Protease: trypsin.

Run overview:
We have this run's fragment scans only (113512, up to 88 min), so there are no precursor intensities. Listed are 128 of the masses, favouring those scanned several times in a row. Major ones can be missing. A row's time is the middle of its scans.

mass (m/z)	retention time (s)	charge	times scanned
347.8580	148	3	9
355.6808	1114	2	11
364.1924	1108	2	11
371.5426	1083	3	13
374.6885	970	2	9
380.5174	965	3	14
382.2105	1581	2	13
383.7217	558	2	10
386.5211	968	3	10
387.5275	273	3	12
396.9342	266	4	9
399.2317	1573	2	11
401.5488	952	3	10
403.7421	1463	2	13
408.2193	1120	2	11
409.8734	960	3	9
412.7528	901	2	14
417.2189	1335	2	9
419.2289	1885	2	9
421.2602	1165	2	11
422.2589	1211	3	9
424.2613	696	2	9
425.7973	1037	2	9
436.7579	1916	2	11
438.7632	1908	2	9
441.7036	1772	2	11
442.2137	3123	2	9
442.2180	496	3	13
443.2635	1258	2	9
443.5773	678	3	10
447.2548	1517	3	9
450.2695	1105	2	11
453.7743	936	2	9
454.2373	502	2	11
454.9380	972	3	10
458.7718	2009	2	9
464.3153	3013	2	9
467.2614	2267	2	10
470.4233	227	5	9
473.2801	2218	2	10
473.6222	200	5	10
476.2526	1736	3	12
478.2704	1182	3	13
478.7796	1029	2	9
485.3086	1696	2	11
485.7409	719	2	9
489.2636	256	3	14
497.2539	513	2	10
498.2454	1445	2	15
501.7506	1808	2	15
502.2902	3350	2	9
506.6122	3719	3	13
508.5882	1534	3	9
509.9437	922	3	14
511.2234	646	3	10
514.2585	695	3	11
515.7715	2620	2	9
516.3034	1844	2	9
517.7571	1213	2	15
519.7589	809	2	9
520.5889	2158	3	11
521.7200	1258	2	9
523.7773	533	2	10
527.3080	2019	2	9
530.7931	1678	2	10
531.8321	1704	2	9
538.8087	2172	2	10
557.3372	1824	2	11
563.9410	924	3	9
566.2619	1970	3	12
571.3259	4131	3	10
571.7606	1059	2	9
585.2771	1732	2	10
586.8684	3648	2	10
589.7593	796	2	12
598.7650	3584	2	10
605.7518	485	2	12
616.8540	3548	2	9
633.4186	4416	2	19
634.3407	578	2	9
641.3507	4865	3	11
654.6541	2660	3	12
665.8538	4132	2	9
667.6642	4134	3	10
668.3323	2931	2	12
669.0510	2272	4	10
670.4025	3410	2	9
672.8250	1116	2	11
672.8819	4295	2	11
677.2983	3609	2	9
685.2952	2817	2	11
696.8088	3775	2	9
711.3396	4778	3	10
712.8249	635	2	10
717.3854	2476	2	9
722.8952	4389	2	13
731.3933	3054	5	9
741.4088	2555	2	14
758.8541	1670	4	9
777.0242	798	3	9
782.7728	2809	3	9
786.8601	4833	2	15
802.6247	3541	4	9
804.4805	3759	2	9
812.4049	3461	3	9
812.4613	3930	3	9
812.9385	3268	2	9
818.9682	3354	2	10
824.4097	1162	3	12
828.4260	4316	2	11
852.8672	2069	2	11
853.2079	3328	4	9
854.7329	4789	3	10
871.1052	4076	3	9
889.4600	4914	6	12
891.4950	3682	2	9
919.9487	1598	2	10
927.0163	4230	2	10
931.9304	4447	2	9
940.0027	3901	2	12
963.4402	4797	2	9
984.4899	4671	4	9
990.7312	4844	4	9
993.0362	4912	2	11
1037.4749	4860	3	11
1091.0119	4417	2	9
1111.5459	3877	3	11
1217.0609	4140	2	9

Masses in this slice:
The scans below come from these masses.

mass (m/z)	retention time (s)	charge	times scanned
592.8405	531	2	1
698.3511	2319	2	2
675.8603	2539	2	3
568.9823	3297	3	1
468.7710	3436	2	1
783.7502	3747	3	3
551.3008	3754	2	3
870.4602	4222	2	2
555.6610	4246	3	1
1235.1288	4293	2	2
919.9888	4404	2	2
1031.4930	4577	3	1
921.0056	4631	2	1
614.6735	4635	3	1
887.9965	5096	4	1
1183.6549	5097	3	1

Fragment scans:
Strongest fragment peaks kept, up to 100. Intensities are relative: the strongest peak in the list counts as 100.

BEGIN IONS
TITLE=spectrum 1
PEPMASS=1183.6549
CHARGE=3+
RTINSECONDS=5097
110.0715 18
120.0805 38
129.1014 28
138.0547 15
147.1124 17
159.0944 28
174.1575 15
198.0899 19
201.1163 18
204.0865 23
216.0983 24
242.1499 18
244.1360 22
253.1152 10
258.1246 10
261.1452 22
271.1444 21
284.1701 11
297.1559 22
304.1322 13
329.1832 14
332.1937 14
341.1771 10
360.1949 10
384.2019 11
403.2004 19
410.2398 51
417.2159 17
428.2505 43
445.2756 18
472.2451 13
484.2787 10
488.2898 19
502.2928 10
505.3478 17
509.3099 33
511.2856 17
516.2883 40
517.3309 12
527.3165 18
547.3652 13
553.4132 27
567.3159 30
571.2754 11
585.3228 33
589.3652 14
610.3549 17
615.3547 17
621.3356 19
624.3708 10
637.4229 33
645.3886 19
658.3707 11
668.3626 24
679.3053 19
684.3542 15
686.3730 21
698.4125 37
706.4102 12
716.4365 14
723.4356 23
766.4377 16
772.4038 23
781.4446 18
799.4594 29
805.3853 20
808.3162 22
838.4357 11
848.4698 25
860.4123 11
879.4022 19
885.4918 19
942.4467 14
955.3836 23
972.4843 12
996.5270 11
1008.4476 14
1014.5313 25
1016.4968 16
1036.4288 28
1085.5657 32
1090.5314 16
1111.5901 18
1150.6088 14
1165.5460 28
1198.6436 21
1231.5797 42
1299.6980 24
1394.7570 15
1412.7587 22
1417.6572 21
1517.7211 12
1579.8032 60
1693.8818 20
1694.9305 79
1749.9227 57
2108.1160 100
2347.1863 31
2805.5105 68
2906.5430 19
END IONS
Interpretation: VLNTVLTPVTSSLLPSASAPGQLTLAEINNLFHK via the M+3 peak (highly likely, 90%)
Assigned peaks:
mz,ion
110.07,imm H
120.08,imm F
129.10,y1-H2O
147.11,y1
284.17,y2
329.18,LNT internal
410.24,b4-H2O
428.25,b4
509.31,b5-H2O
527.32,b5
585.32,PVTSSL internal
610.35,PGQLTL internal
658.37,y5
723.44,b7-H2O
772.40,y6
885.49,y7
996.53,y8-H2O
1014.53,y8
1085.57,y9
1198.64,y10
1299.70,y11
1394.76,y12-H2O
1694.93,y15
2108.12,y20
2805.51,y27
2906.54,y28

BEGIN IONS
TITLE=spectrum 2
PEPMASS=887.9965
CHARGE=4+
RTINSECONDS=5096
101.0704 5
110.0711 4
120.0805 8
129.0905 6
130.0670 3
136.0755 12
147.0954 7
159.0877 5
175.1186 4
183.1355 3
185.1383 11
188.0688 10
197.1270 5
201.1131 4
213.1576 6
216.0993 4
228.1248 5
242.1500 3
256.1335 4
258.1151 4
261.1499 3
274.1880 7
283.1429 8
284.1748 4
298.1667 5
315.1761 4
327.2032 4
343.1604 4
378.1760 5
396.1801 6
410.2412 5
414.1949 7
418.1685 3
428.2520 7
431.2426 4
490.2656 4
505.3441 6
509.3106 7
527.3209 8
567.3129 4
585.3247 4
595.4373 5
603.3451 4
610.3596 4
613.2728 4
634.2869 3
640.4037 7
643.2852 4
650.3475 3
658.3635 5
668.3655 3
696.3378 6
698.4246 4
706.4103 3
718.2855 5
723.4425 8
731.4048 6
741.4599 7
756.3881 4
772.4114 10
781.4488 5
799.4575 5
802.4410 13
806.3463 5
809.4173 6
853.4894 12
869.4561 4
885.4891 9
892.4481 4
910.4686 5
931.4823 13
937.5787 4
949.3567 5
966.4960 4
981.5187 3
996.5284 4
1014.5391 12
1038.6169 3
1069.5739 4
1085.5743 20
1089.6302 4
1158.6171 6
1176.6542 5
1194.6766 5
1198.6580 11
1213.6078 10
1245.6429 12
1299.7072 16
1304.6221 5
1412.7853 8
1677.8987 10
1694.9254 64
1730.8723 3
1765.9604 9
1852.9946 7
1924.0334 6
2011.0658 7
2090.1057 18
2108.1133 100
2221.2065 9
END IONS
Interpretation: VLNTVLTPVTSSLLPSASAPGQLTLAEINNLFHK via the M+3 peak (almost certain, 99%)
Assigned peaks:
mz,ion
101.07,imm Q
110.07,imm H
120.08,imm F
197.13,PV internal
213.16,b2
216.10,NT internal
242.15,QL internal
283.14,PGQ internal
284.17,y2
327.20,b3
343.16,PSAS internal
410.24,b4-H2O
428.25,b4
431.24,y3
509.31,b5-H2O
527.32,b5
585.32,PVTSSL internal
610.36,PGQLTL internal
640.40,b6
658.36,y5
723.44,b7-H2O
741.46,b7
772.41,y6
885.49,y7
937.58,b9
996.53,y8-H2O
1014.54,y8
1038.62,b10
1085.57,y9
1194.68,b12-H2O
1198.66,y10
1299.71,y11
1412.79,y12
1677.90,y15-NH3
1694.93,y15
1765.96,y16
1852.99,y17
1924.03,y18
2011.07,y19
2090.11,y20-H2O
2108.11,y20
2221.21,y21

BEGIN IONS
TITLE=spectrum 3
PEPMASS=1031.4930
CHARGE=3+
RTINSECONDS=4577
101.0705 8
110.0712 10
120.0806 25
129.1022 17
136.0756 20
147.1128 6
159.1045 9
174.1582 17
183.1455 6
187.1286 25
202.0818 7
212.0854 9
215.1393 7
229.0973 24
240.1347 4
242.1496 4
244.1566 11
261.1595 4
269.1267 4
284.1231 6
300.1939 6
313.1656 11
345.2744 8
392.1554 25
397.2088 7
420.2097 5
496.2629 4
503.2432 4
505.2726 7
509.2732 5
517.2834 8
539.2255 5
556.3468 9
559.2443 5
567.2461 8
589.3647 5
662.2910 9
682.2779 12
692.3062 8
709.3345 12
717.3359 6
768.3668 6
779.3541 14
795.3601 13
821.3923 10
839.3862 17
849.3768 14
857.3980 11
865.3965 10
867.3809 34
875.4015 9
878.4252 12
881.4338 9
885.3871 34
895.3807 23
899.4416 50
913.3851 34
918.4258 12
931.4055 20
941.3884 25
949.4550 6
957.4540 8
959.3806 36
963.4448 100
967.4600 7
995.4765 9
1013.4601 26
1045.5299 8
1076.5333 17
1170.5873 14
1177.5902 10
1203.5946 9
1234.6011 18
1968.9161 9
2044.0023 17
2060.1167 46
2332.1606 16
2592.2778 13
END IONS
Interpretation: NNYFGLSPSQITFFNQGTLPALDM(ox)SGEK (highly likely, 90%)
Assigned peaks:
mz,ion
101.07,imm Q
120.08,imm F
129.10,y1-H2O
136.08,imm Y
147.11,y1
229.10,b2
284.12,y5++
392.16,b3
397.21,PALD internal
420.21,y4
509.27,ITFF internal
539.23,b4
567.25,y5
682.28,y6
692.31,b6-NH3
709.33,b6
795.36,y7
849.38,y8-NH3
875.40,b8-H2O
963.44,y9
1076.53,y10
1177.59,y11
1203.59,b11-H2O
1234.60,y12

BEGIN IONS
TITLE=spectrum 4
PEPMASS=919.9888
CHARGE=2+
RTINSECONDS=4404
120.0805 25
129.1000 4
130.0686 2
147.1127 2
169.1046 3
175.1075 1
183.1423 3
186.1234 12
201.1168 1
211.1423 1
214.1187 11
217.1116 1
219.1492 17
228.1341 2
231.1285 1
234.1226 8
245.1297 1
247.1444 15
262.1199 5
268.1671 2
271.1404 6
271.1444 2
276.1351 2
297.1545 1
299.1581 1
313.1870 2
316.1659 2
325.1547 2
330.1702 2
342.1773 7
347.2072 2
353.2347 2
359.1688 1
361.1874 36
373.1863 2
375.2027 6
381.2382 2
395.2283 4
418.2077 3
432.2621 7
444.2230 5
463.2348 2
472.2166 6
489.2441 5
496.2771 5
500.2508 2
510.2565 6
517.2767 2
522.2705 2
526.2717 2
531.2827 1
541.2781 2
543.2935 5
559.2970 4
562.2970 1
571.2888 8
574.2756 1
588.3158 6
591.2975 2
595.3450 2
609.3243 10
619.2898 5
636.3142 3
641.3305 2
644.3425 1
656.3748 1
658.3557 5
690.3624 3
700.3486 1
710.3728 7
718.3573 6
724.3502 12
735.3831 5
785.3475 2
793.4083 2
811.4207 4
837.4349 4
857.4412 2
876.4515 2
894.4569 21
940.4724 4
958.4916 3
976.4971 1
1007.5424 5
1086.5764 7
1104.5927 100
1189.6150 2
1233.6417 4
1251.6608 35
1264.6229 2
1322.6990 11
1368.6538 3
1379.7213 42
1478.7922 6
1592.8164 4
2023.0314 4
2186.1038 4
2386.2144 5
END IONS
Interpretation: FVNVGAFPIGIDVDTFK (almost certain, 99%)
Assigned peaks:
mz,ion
120.08,imm F
147.11,y1
186.12,VN-CO internal
211.14,PI internal
214.12,VN internal
219.15,a2
228.13,VGA internal
245.13,FP internal
247.14,b2
268.17,PIG internal
271.14,NVG internal
276.14,GAF internal
313.19,VNV internal
316.17,AFP internal
342.18,NVGA internal
361.19,b3
373.19,GAFP internal
375.20,VGAF internal
395.23,y3
496.28,PIGID internal
500.25,b5-NH3
510.26,y4
517.28,b5
571.29,b6-NH3
588.32,b6
595.35,PIGIDV internal
609.32,y5
690.36,y13++
718.36,b7-NH3
724.35,y6
735.38,b7
837.43,y7
876.45,y8-H2O
894.46,y8
1007.54,y9
1086.58,y10-H2O
1104.59,y10
1233.64,y11-H2O
1251.66,y11
1322.70,y12
1379.72,y13
1478.79,y14

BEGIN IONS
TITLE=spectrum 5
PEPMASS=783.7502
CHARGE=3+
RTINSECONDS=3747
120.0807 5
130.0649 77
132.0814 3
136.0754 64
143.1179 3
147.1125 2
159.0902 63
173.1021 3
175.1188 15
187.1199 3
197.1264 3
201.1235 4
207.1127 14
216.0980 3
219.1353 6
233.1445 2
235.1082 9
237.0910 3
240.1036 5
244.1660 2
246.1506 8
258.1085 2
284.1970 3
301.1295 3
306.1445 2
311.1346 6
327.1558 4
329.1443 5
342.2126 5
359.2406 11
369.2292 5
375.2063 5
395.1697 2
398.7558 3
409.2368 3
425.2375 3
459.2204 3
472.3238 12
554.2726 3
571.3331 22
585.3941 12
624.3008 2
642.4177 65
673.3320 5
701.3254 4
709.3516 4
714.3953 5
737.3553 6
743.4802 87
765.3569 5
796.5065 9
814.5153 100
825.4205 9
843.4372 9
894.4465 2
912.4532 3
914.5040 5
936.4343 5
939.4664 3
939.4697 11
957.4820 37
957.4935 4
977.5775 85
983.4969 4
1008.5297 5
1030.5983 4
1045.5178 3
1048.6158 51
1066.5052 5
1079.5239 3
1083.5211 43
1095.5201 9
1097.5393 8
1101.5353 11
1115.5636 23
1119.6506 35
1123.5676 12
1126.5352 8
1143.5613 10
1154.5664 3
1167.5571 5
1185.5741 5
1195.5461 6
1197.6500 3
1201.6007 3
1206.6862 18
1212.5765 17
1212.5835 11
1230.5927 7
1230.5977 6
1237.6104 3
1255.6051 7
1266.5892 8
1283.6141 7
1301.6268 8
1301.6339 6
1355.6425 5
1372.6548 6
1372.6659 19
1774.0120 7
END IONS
Interpretation: YGITHGLTNWSAAYATGLLLAR (almost certain, 99%)
Assigned peaks:
mz,ion
136.08,imm Y
159.09,imm W
175.12,y1
207.11,AY-CO internal
216.10,TN internal
235.11,AY internal
284.20,GLL internal
301.13,NW internal
306.14,AAY internal
342.21,y3-NH3
359.24,y3
398.76,y8-H2O++
472.32,y4
554.27,b5-H2O
743.48,y7
796.51,y8-H2O
814.52,y8
825.42,b8-H2O
843.44,b8
939.47,b18++
939.47,b9-H2O
957.48,b9
977.58,y9
1008.53,y19++
1030.60,y10-H2O
1048.62,y10
1115.56,a10
1119.65,y11
1126.54,b10-NH3
1143.56,b10
1206.69,y12
1212.58,b11-H2O
1230.59,b11
1283.61,b12-H2O
1301.63,b12
1355.64,b13-NH3
1372.67,b13

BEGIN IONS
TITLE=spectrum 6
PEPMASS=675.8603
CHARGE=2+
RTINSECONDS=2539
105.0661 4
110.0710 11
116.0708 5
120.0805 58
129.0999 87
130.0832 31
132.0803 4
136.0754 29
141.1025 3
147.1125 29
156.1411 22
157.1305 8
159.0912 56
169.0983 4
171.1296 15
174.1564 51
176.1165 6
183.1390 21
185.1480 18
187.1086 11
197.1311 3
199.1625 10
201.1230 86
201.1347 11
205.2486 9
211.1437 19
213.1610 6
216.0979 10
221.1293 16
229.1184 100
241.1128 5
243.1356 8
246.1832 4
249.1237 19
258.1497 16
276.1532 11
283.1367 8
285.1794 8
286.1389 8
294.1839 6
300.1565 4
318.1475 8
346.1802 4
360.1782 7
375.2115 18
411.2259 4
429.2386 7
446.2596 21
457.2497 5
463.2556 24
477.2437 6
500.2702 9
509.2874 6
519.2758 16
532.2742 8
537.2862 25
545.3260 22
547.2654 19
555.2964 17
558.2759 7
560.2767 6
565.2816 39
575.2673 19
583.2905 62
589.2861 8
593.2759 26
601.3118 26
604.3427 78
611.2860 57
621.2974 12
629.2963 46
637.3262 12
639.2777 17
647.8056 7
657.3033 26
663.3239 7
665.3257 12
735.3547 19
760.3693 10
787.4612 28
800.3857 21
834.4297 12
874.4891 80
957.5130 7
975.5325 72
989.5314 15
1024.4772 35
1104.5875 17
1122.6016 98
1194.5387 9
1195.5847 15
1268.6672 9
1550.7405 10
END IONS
Interpretation: VEFTSIEVAVEK (almost certain, 99%)
Assigned peaks:
mz,ion
120.08,imm F
147.11,y1
201.12,a2
229.12,b2
258.15,y2-H2O
276.15,y2
300.16,EVA internal
429.24,y4-NH3
446.26,y4
477.24,b4
545.33,y5
787.46,y7
874.49,y8
957.51,y9-H2O
975.53,y9
1104.59,y10-H2O
1122.60,y10

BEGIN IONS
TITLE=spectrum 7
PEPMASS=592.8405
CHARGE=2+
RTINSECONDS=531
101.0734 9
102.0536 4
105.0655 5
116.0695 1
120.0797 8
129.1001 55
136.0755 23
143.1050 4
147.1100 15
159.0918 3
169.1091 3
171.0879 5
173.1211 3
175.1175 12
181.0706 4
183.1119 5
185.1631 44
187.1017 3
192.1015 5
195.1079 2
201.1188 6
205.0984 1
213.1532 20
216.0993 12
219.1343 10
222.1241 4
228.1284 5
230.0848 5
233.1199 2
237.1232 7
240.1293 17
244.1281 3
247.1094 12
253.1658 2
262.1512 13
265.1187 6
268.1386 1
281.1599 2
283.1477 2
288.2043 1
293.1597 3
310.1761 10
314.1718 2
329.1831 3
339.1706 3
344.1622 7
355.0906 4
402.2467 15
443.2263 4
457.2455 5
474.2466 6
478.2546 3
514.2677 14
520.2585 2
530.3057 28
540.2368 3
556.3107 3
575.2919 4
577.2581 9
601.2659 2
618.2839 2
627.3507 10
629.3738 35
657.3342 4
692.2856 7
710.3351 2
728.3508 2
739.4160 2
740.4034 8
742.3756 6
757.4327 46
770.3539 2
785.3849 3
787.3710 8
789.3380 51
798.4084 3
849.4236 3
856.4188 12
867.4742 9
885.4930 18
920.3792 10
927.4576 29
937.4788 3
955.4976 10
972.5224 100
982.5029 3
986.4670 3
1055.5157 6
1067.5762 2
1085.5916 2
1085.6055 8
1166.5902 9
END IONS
Interpretation: VLSQQVQGGIR (almost certain, 99%)
Assigned peaks:
mz,ion
175.12,y1
185.16,a2
288.20,y2
329.18,LSQ internal
402.25,y4
443.23,SQQV internal
478.25,y9-NH3++
530.31,y5
556.31,b5
629.37,y6
740.40,y7-NH3
757.43,y7
885.49,y8
955.50,y9-NH3
972.52,y9
1085.61,y10

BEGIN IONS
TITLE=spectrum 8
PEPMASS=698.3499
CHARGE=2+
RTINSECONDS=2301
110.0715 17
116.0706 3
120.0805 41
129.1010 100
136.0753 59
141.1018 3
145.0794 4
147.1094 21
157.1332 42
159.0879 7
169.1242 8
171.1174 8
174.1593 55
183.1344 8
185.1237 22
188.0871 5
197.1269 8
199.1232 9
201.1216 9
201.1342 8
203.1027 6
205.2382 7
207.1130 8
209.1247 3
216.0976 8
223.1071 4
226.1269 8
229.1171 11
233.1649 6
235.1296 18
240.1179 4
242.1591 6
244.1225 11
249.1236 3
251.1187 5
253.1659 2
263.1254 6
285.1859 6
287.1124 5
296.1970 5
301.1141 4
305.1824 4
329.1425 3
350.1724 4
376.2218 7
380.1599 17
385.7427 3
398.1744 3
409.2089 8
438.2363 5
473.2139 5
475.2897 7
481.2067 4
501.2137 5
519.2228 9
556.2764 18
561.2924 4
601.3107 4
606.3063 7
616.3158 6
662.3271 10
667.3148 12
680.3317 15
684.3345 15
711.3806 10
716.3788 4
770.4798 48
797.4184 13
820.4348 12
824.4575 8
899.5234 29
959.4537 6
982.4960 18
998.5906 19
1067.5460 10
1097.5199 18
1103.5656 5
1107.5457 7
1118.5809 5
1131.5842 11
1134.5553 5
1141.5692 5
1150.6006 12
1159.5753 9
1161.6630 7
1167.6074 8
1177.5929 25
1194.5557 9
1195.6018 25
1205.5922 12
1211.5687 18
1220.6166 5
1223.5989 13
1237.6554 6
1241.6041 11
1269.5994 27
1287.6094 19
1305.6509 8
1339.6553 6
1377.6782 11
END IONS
Interpretation: AINN(deam)GQIQFFDK (almost certain, 98%)
Assigned peaks:
mz,ion
120.08,imm F
129.10,y1-H2O
157.13,a2
409.21,y3
556.28,y4
667.31,y5-NH3
684.33,y5
797.42,y6
982.50,y8
1097.52,y9
1134.56,b10
1211.57,y10

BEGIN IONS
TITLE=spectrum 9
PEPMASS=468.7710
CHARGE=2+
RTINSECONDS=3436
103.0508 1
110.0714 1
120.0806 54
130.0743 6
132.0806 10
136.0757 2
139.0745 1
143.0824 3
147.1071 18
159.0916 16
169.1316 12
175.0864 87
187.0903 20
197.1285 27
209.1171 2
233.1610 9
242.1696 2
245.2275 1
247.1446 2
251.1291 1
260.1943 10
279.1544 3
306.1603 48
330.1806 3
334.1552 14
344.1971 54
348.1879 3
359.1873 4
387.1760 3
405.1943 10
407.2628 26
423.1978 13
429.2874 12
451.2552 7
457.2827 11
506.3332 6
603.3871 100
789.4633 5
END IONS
Interpretation: FWPVFIK (almost certain, 98%)
Assigned peaks:
mz,ion
120.08,imm F
159.09,imm W
169.13,PV-CO internal
197.13,PV internal
247.14,VF internal
260.19,y2
306.16,a2
334.16,b2
344.20,PVF internal
407.26,y3
457.28,PVFI internal
506.33,y4
603.39,y5
789.46,y6

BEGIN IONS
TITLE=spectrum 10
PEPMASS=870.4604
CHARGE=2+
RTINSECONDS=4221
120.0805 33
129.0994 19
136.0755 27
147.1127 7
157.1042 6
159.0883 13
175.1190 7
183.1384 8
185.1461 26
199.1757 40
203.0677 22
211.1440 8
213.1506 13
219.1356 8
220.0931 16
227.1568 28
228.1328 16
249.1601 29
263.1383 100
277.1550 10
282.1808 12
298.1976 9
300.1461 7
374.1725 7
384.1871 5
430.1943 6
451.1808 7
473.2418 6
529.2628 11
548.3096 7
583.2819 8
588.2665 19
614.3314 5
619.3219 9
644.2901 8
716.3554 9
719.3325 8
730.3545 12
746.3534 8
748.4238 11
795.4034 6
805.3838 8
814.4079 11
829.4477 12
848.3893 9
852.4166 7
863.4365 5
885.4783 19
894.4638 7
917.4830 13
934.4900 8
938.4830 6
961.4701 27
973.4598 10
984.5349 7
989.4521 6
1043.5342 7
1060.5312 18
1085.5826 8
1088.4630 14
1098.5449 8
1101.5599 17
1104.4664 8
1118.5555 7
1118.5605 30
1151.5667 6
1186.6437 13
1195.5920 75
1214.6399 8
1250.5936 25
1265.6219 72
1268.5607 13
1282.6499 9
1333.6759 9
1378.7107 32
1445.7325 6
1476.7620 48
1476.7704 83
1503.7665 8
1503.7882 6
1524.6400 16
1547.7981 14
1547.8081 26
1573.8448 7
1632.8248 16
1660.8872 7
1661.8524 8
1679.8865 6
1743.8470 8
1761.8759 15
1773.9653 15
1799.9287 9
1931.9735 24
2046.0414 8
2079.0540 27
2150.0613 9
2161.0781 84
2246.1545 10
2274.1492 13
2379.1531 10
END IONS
Interpretation: NIPIHVDGASGGFIVPF (more likely than not, 80%); else something unlisted (less likely, 20%)
Assigned peaks:
mz,ion
120.08,imm F
228.13,b2
263.14,y2
894.46,y9
917.48,b9
1043.53,b11-H2O
1118.56,b12
1265.62,b13
1378.71,b14

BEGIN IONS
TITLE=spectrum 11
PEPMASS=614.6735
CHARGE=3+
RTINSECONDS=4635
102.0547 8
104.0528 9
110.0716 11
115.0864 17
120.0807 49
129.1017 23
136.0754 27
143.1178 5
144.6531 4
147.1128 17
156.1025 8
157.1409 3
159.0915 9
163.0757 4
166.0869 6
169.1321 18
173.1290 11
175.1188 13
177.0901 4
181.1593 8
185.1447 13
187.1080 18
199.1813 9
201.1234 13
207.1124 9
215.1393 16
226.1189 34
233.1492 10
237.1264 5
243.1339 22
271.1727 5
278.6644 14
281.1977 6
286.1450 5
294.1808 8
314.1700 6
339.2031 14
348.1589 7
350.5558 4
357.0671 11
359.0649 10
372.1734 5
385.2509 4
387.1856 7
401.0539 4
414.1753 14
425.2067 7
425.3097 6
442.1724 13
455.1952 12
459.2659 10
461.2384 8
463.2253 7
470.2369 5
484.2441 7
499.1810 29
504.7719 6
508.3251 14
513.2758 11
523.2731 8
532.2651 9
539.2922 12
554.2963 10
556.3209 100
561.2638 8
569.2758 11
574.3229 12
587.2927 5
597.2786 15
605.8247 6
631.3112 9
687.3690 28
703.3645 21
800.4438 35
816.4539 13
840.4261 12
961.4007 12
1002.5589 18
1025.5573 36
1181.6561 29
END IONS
Interpretation: IEIEAFIPQLMPGVQR via the M+1 peak (almost certain, 99%)
Assigned peaks:
mz,ion
102.05,imm E
104.05,imm M
120.08,imm F
175.12,y1
215.14,a2
243.13,b2
278.66,y5++
314.17,IEA internal
339.20,IPQ internal
372.17,EIE internal
459.27,y4
461.24,IEAF internal
504.77,y9-NH3++
513.28,y9++
539.29,y5-NH3
556.32,y5
687.37,y6
703.36,b6
800.44,y7
816.45,b7
1025.56,y9

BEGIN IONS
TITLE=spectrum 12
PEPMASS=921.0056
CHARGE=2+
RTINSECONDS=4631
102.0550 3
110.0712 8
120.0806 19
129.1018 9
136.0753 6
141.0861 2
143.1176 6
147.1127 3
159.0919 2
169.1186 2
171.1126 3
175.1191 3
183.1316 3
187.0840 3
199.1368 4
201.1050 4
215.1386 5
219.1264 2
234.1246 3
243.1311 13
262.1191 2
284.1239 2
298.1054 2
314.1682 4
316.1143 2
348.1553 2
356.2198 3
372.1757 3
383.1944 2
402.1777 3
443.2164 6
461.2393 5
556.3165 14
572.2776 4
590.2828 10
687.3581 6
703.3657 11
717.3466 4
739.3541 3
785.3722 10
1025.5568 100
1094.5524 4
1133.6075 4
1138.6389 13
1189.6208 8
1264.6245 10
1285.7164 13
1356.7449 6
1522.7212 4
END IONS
Interpretation: IEIEAFIPQLMPGVQR (almost certain, 99%)
Assigned peaks:
mz,ion
102.06,imm E
120.08,imm F
175.12,y1
215.14,a2
243.13,b2
314.17,IEA internal
348.16,EAF internal
356.22,b3
372.18,EIE internal
443.22,EIEA internal
461.24,IEAF internal
556.32,y5
687.36,y6
703.37,b6
1025.56,y9
1138.64,y10
1285.72,y11
1356.74,y12

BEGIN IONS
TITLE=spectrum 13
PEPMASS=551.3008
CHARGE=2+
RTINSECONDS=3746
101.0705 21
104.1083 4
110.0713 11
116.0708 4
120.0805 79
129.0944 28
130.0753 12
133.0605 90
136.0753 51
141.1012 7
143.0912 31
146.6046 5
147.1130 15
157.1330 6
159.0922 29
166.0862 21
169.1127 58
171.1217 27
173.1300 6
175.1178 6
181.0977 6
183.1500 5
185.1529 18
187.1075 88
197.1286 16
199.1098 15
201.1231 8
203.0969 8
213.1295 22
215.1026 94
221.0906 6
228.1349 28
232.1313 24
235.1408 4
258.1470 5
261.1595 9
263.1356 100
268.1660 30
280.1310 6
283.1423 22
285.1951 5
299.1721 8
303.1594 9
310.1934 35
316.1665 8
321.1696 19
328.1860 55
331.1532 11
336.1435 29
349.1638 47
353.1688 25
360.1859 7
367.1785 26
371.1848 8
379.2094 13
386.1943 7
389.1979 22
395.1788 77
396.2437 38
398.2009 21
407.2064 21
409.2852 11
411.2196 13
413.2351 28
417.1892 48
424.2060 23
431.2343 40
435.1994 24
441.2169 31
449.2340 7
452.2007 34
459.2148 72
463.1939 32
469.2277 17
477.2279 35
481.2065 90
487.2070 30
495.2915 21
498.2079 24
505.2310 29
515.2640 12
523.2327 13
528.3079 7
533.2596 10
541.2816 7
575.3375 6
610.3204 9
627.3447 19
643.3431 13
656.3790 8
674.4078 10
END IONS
Interpretation: DVLFPAVQVN (almost certain, 99%)
Assigned peaks:
mz,ion
101.07,imm Q
120.08,imm F
133.06,y1
187.11,a2
215.10,b2
232.13,y2
268.17,PAV internal
299.17,AVQ internal
316.17,FPA internal
328.19,b3
360.19,y3
495.29,PAVQV internal
610.32,y6-NH3
627.34,y6
643.34,b6

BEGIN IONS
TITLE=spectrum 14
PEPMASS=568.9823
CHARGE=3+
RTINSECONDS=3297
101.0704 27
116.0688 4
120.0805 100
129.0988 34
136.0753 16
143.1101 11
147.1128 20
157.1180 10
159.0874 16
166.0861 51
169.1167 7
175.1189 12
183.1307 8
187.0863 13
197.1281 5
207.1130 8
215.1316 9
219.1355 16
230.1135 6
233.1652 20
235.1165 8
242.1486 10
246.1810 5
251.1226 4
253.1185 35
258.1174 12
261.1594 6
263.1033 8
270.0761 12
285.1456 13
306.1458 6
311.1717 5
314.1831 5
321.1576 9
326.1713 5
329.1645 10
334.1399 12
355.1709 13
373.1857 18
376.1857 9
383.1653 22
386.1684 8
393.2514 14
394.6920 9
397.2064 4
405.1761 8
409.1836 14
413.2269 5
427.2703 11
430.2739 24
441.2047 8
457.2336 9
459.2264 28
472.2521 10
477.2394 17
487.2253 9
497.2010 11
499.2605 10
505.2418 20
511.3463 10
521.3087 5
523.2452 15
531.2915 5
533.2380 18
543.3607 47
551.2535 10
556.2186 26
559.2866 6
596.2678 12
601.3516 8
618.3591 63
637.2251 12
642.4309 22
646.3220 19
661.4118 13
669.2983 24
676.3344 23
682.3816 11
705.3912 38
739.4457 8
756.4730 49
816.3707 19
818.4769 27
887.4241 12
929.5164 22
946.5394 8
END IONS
Interpretation: IFDAAAGIQLSPQFVK (almost certain, 99%)
Assigned peaks:
mz,ion
101.07,imm Q
120.08,imm F
147.11,y1
197.13,y3++
233.17,a2
242.15,AGI internal
246.18,y2
261.16,b2
334.14,FDA internal
373.19,PQF internal
376.19,b3
393.25,y3
405.18,FDAA internal
472.25,PQFV internal
521.31,y4
618.36,y5
646.32,b7
705.39,y6
818.48,y7
929.52,y8-NH3
946.54,y8

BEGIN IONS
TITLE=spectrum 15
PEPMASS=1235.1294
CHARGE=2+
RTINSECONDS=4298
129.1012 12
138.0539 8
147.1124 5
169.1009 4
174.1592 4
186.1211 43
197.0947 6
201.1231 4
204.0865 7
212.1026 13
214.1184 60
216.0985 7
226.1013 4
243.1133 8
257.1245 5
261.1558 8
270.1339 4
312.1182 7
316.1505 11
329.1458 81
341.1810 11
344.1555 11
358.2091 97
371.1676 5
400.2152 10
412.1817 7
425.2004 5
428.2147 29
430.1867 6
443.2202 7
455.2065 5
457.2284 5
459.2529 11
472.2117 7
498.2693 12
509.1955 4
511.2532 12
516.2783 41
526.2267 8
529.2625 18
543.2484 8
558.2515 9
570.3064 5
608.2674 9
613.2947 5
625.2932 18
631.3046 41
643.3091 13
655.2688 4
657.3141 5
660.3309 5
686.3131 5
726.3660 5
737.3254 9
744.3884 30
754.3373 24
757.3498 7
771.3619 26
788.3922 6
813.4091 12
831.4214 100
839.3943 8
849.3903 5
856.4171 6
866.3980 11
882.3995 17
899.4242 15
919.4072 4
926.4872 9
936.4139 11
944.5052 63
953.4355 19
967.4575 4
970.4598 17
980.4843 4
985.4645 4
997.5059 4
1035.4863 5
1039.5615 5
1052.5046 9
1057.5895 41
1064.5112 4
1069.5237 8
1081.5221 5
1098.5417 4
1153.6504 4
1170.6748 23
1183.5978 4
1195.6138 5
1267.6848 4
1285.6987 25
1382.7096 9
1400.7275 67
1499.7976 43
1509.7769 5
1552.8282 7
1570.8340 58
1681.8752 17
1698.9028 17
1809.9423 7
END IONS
Interpretation: NVDVTNQQAVDDLLLSLDGTPNK (almost certain, 99%)
Assigned peaks:
mz,ion
129.10,y1-H2O
147.11,y1
186.12,a2
197.09,b2-NH3
201.12,VT internal
212.10,PN internal
214.12,b2
216.10,TN internal
257.12,QQ internal
261.16,y2
312.12,b3-NH3
316.15,DVT internal
329.15,b3
341.18,y3-NH3
344.16,TNQ internal
358.21,y3
371.17,NQQ internal
428.21,b4
457.23,DDLL internal
459.25,y4
472.21,TNQQ internal
498.27,y5-H2O
511.25,b5-H2O
516.28,y5
529.26,b5
613.29,y6-H2O
625.29,b6-H2O
631.30,y6
643.31,b6
744.39,y7
754.34,b7-NH3
771.36,b7
813.41,y8-H2O
831.42,y8
882.40,b8-NH3
899.42,b8
926.49,y9-H2O
944.51,y9
953.44,b9-NH3
970.46,b9
1052.50,b10-NH3
1057.59,y10
1069.52,b10
1153.65,y11-NH3
1170.67,y11
1267.68,y12-H2O
1285.70,y12
1382.71,y13-H2O
1400.73,y13
1499.80,y14
1552.83,y15-H2O
1570.83,y15
1681.88,y16-NH3
1698.90,y16

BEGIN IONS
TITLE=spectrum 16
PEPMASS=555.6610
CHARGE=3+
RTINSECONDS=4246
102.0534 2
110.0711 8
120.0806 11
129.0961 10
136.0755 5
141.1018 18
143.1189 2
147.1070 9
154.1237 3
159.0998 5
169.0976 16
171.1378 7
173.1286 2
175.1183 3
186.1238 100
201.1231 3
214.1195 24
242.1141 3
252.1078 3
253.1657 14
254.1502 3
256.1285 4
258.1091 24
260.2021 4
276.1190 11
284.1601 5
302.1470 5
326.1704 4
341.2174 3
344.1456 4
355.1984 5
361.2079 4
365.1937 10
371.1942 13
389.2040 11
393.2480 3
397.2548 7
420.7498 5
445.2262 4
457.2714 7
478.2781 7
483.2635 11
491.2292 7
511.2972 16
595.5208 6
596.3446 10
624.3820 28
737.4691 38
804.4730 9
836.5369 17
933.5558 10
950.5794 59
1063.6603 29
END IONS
Interpretation: NVSSTLINVLLNHIK (almost certain, 99%)
Assigned peaks:
mz,ion
110.07,imm H
186.12,a2
214.12,b2
252.11,NH internal
258.11,SST-H2O internal
276.12,SST internal
341.22,LIN internal
365.19,LNH internal
389.20,SSTL internal
397.25,y3
478.28,LLNH internal
511.30,y4
624.38,y5
737.47,y6
836.54,y7
933.56,y8-NH3
950.58,y8
1063.66,y9

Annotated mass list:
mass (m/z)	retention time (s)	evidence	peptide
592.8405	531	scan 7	VLSQQVQGGIR
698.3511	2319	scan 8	AINN(deam)GQIQFFDK
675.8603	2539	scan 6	VEFTSIEVAVEK
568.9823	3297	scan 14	IFDAAAGIQLSPQFVK
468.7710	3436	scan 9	FWPVFIK
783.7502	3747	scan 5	YGITHGLTNWSAAYATGLLLAR
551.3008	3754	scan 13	DVLFPAVQVN
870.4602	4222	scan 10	NIPIHVDGASGGFIVPF (uncertain)
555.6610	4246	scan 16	NVSSTLINVLLNHIK
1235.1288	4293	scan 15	NVDVTNQQAVDDLLLSLDGTPNK
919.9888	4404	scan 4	FVNVGAFPIGIDVDTFK
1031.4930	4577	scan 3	NNYFGLSPSQITFFNQGTLPALDM(ox)SGEK
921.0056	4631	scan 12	IEIEAFIPQLMPGVQR
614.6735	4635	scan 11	IEIEAFIPQLMPGVQR via the M+1 peak
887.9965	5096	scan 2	VLNTVLTPVTSSLLPSASAPGQLTLAEINNLFHK via the M+3 peak
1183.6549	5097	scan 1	VLNTVLTPVTSSLLPSASAPGQLTLAEINNLFHK via the M+3 peak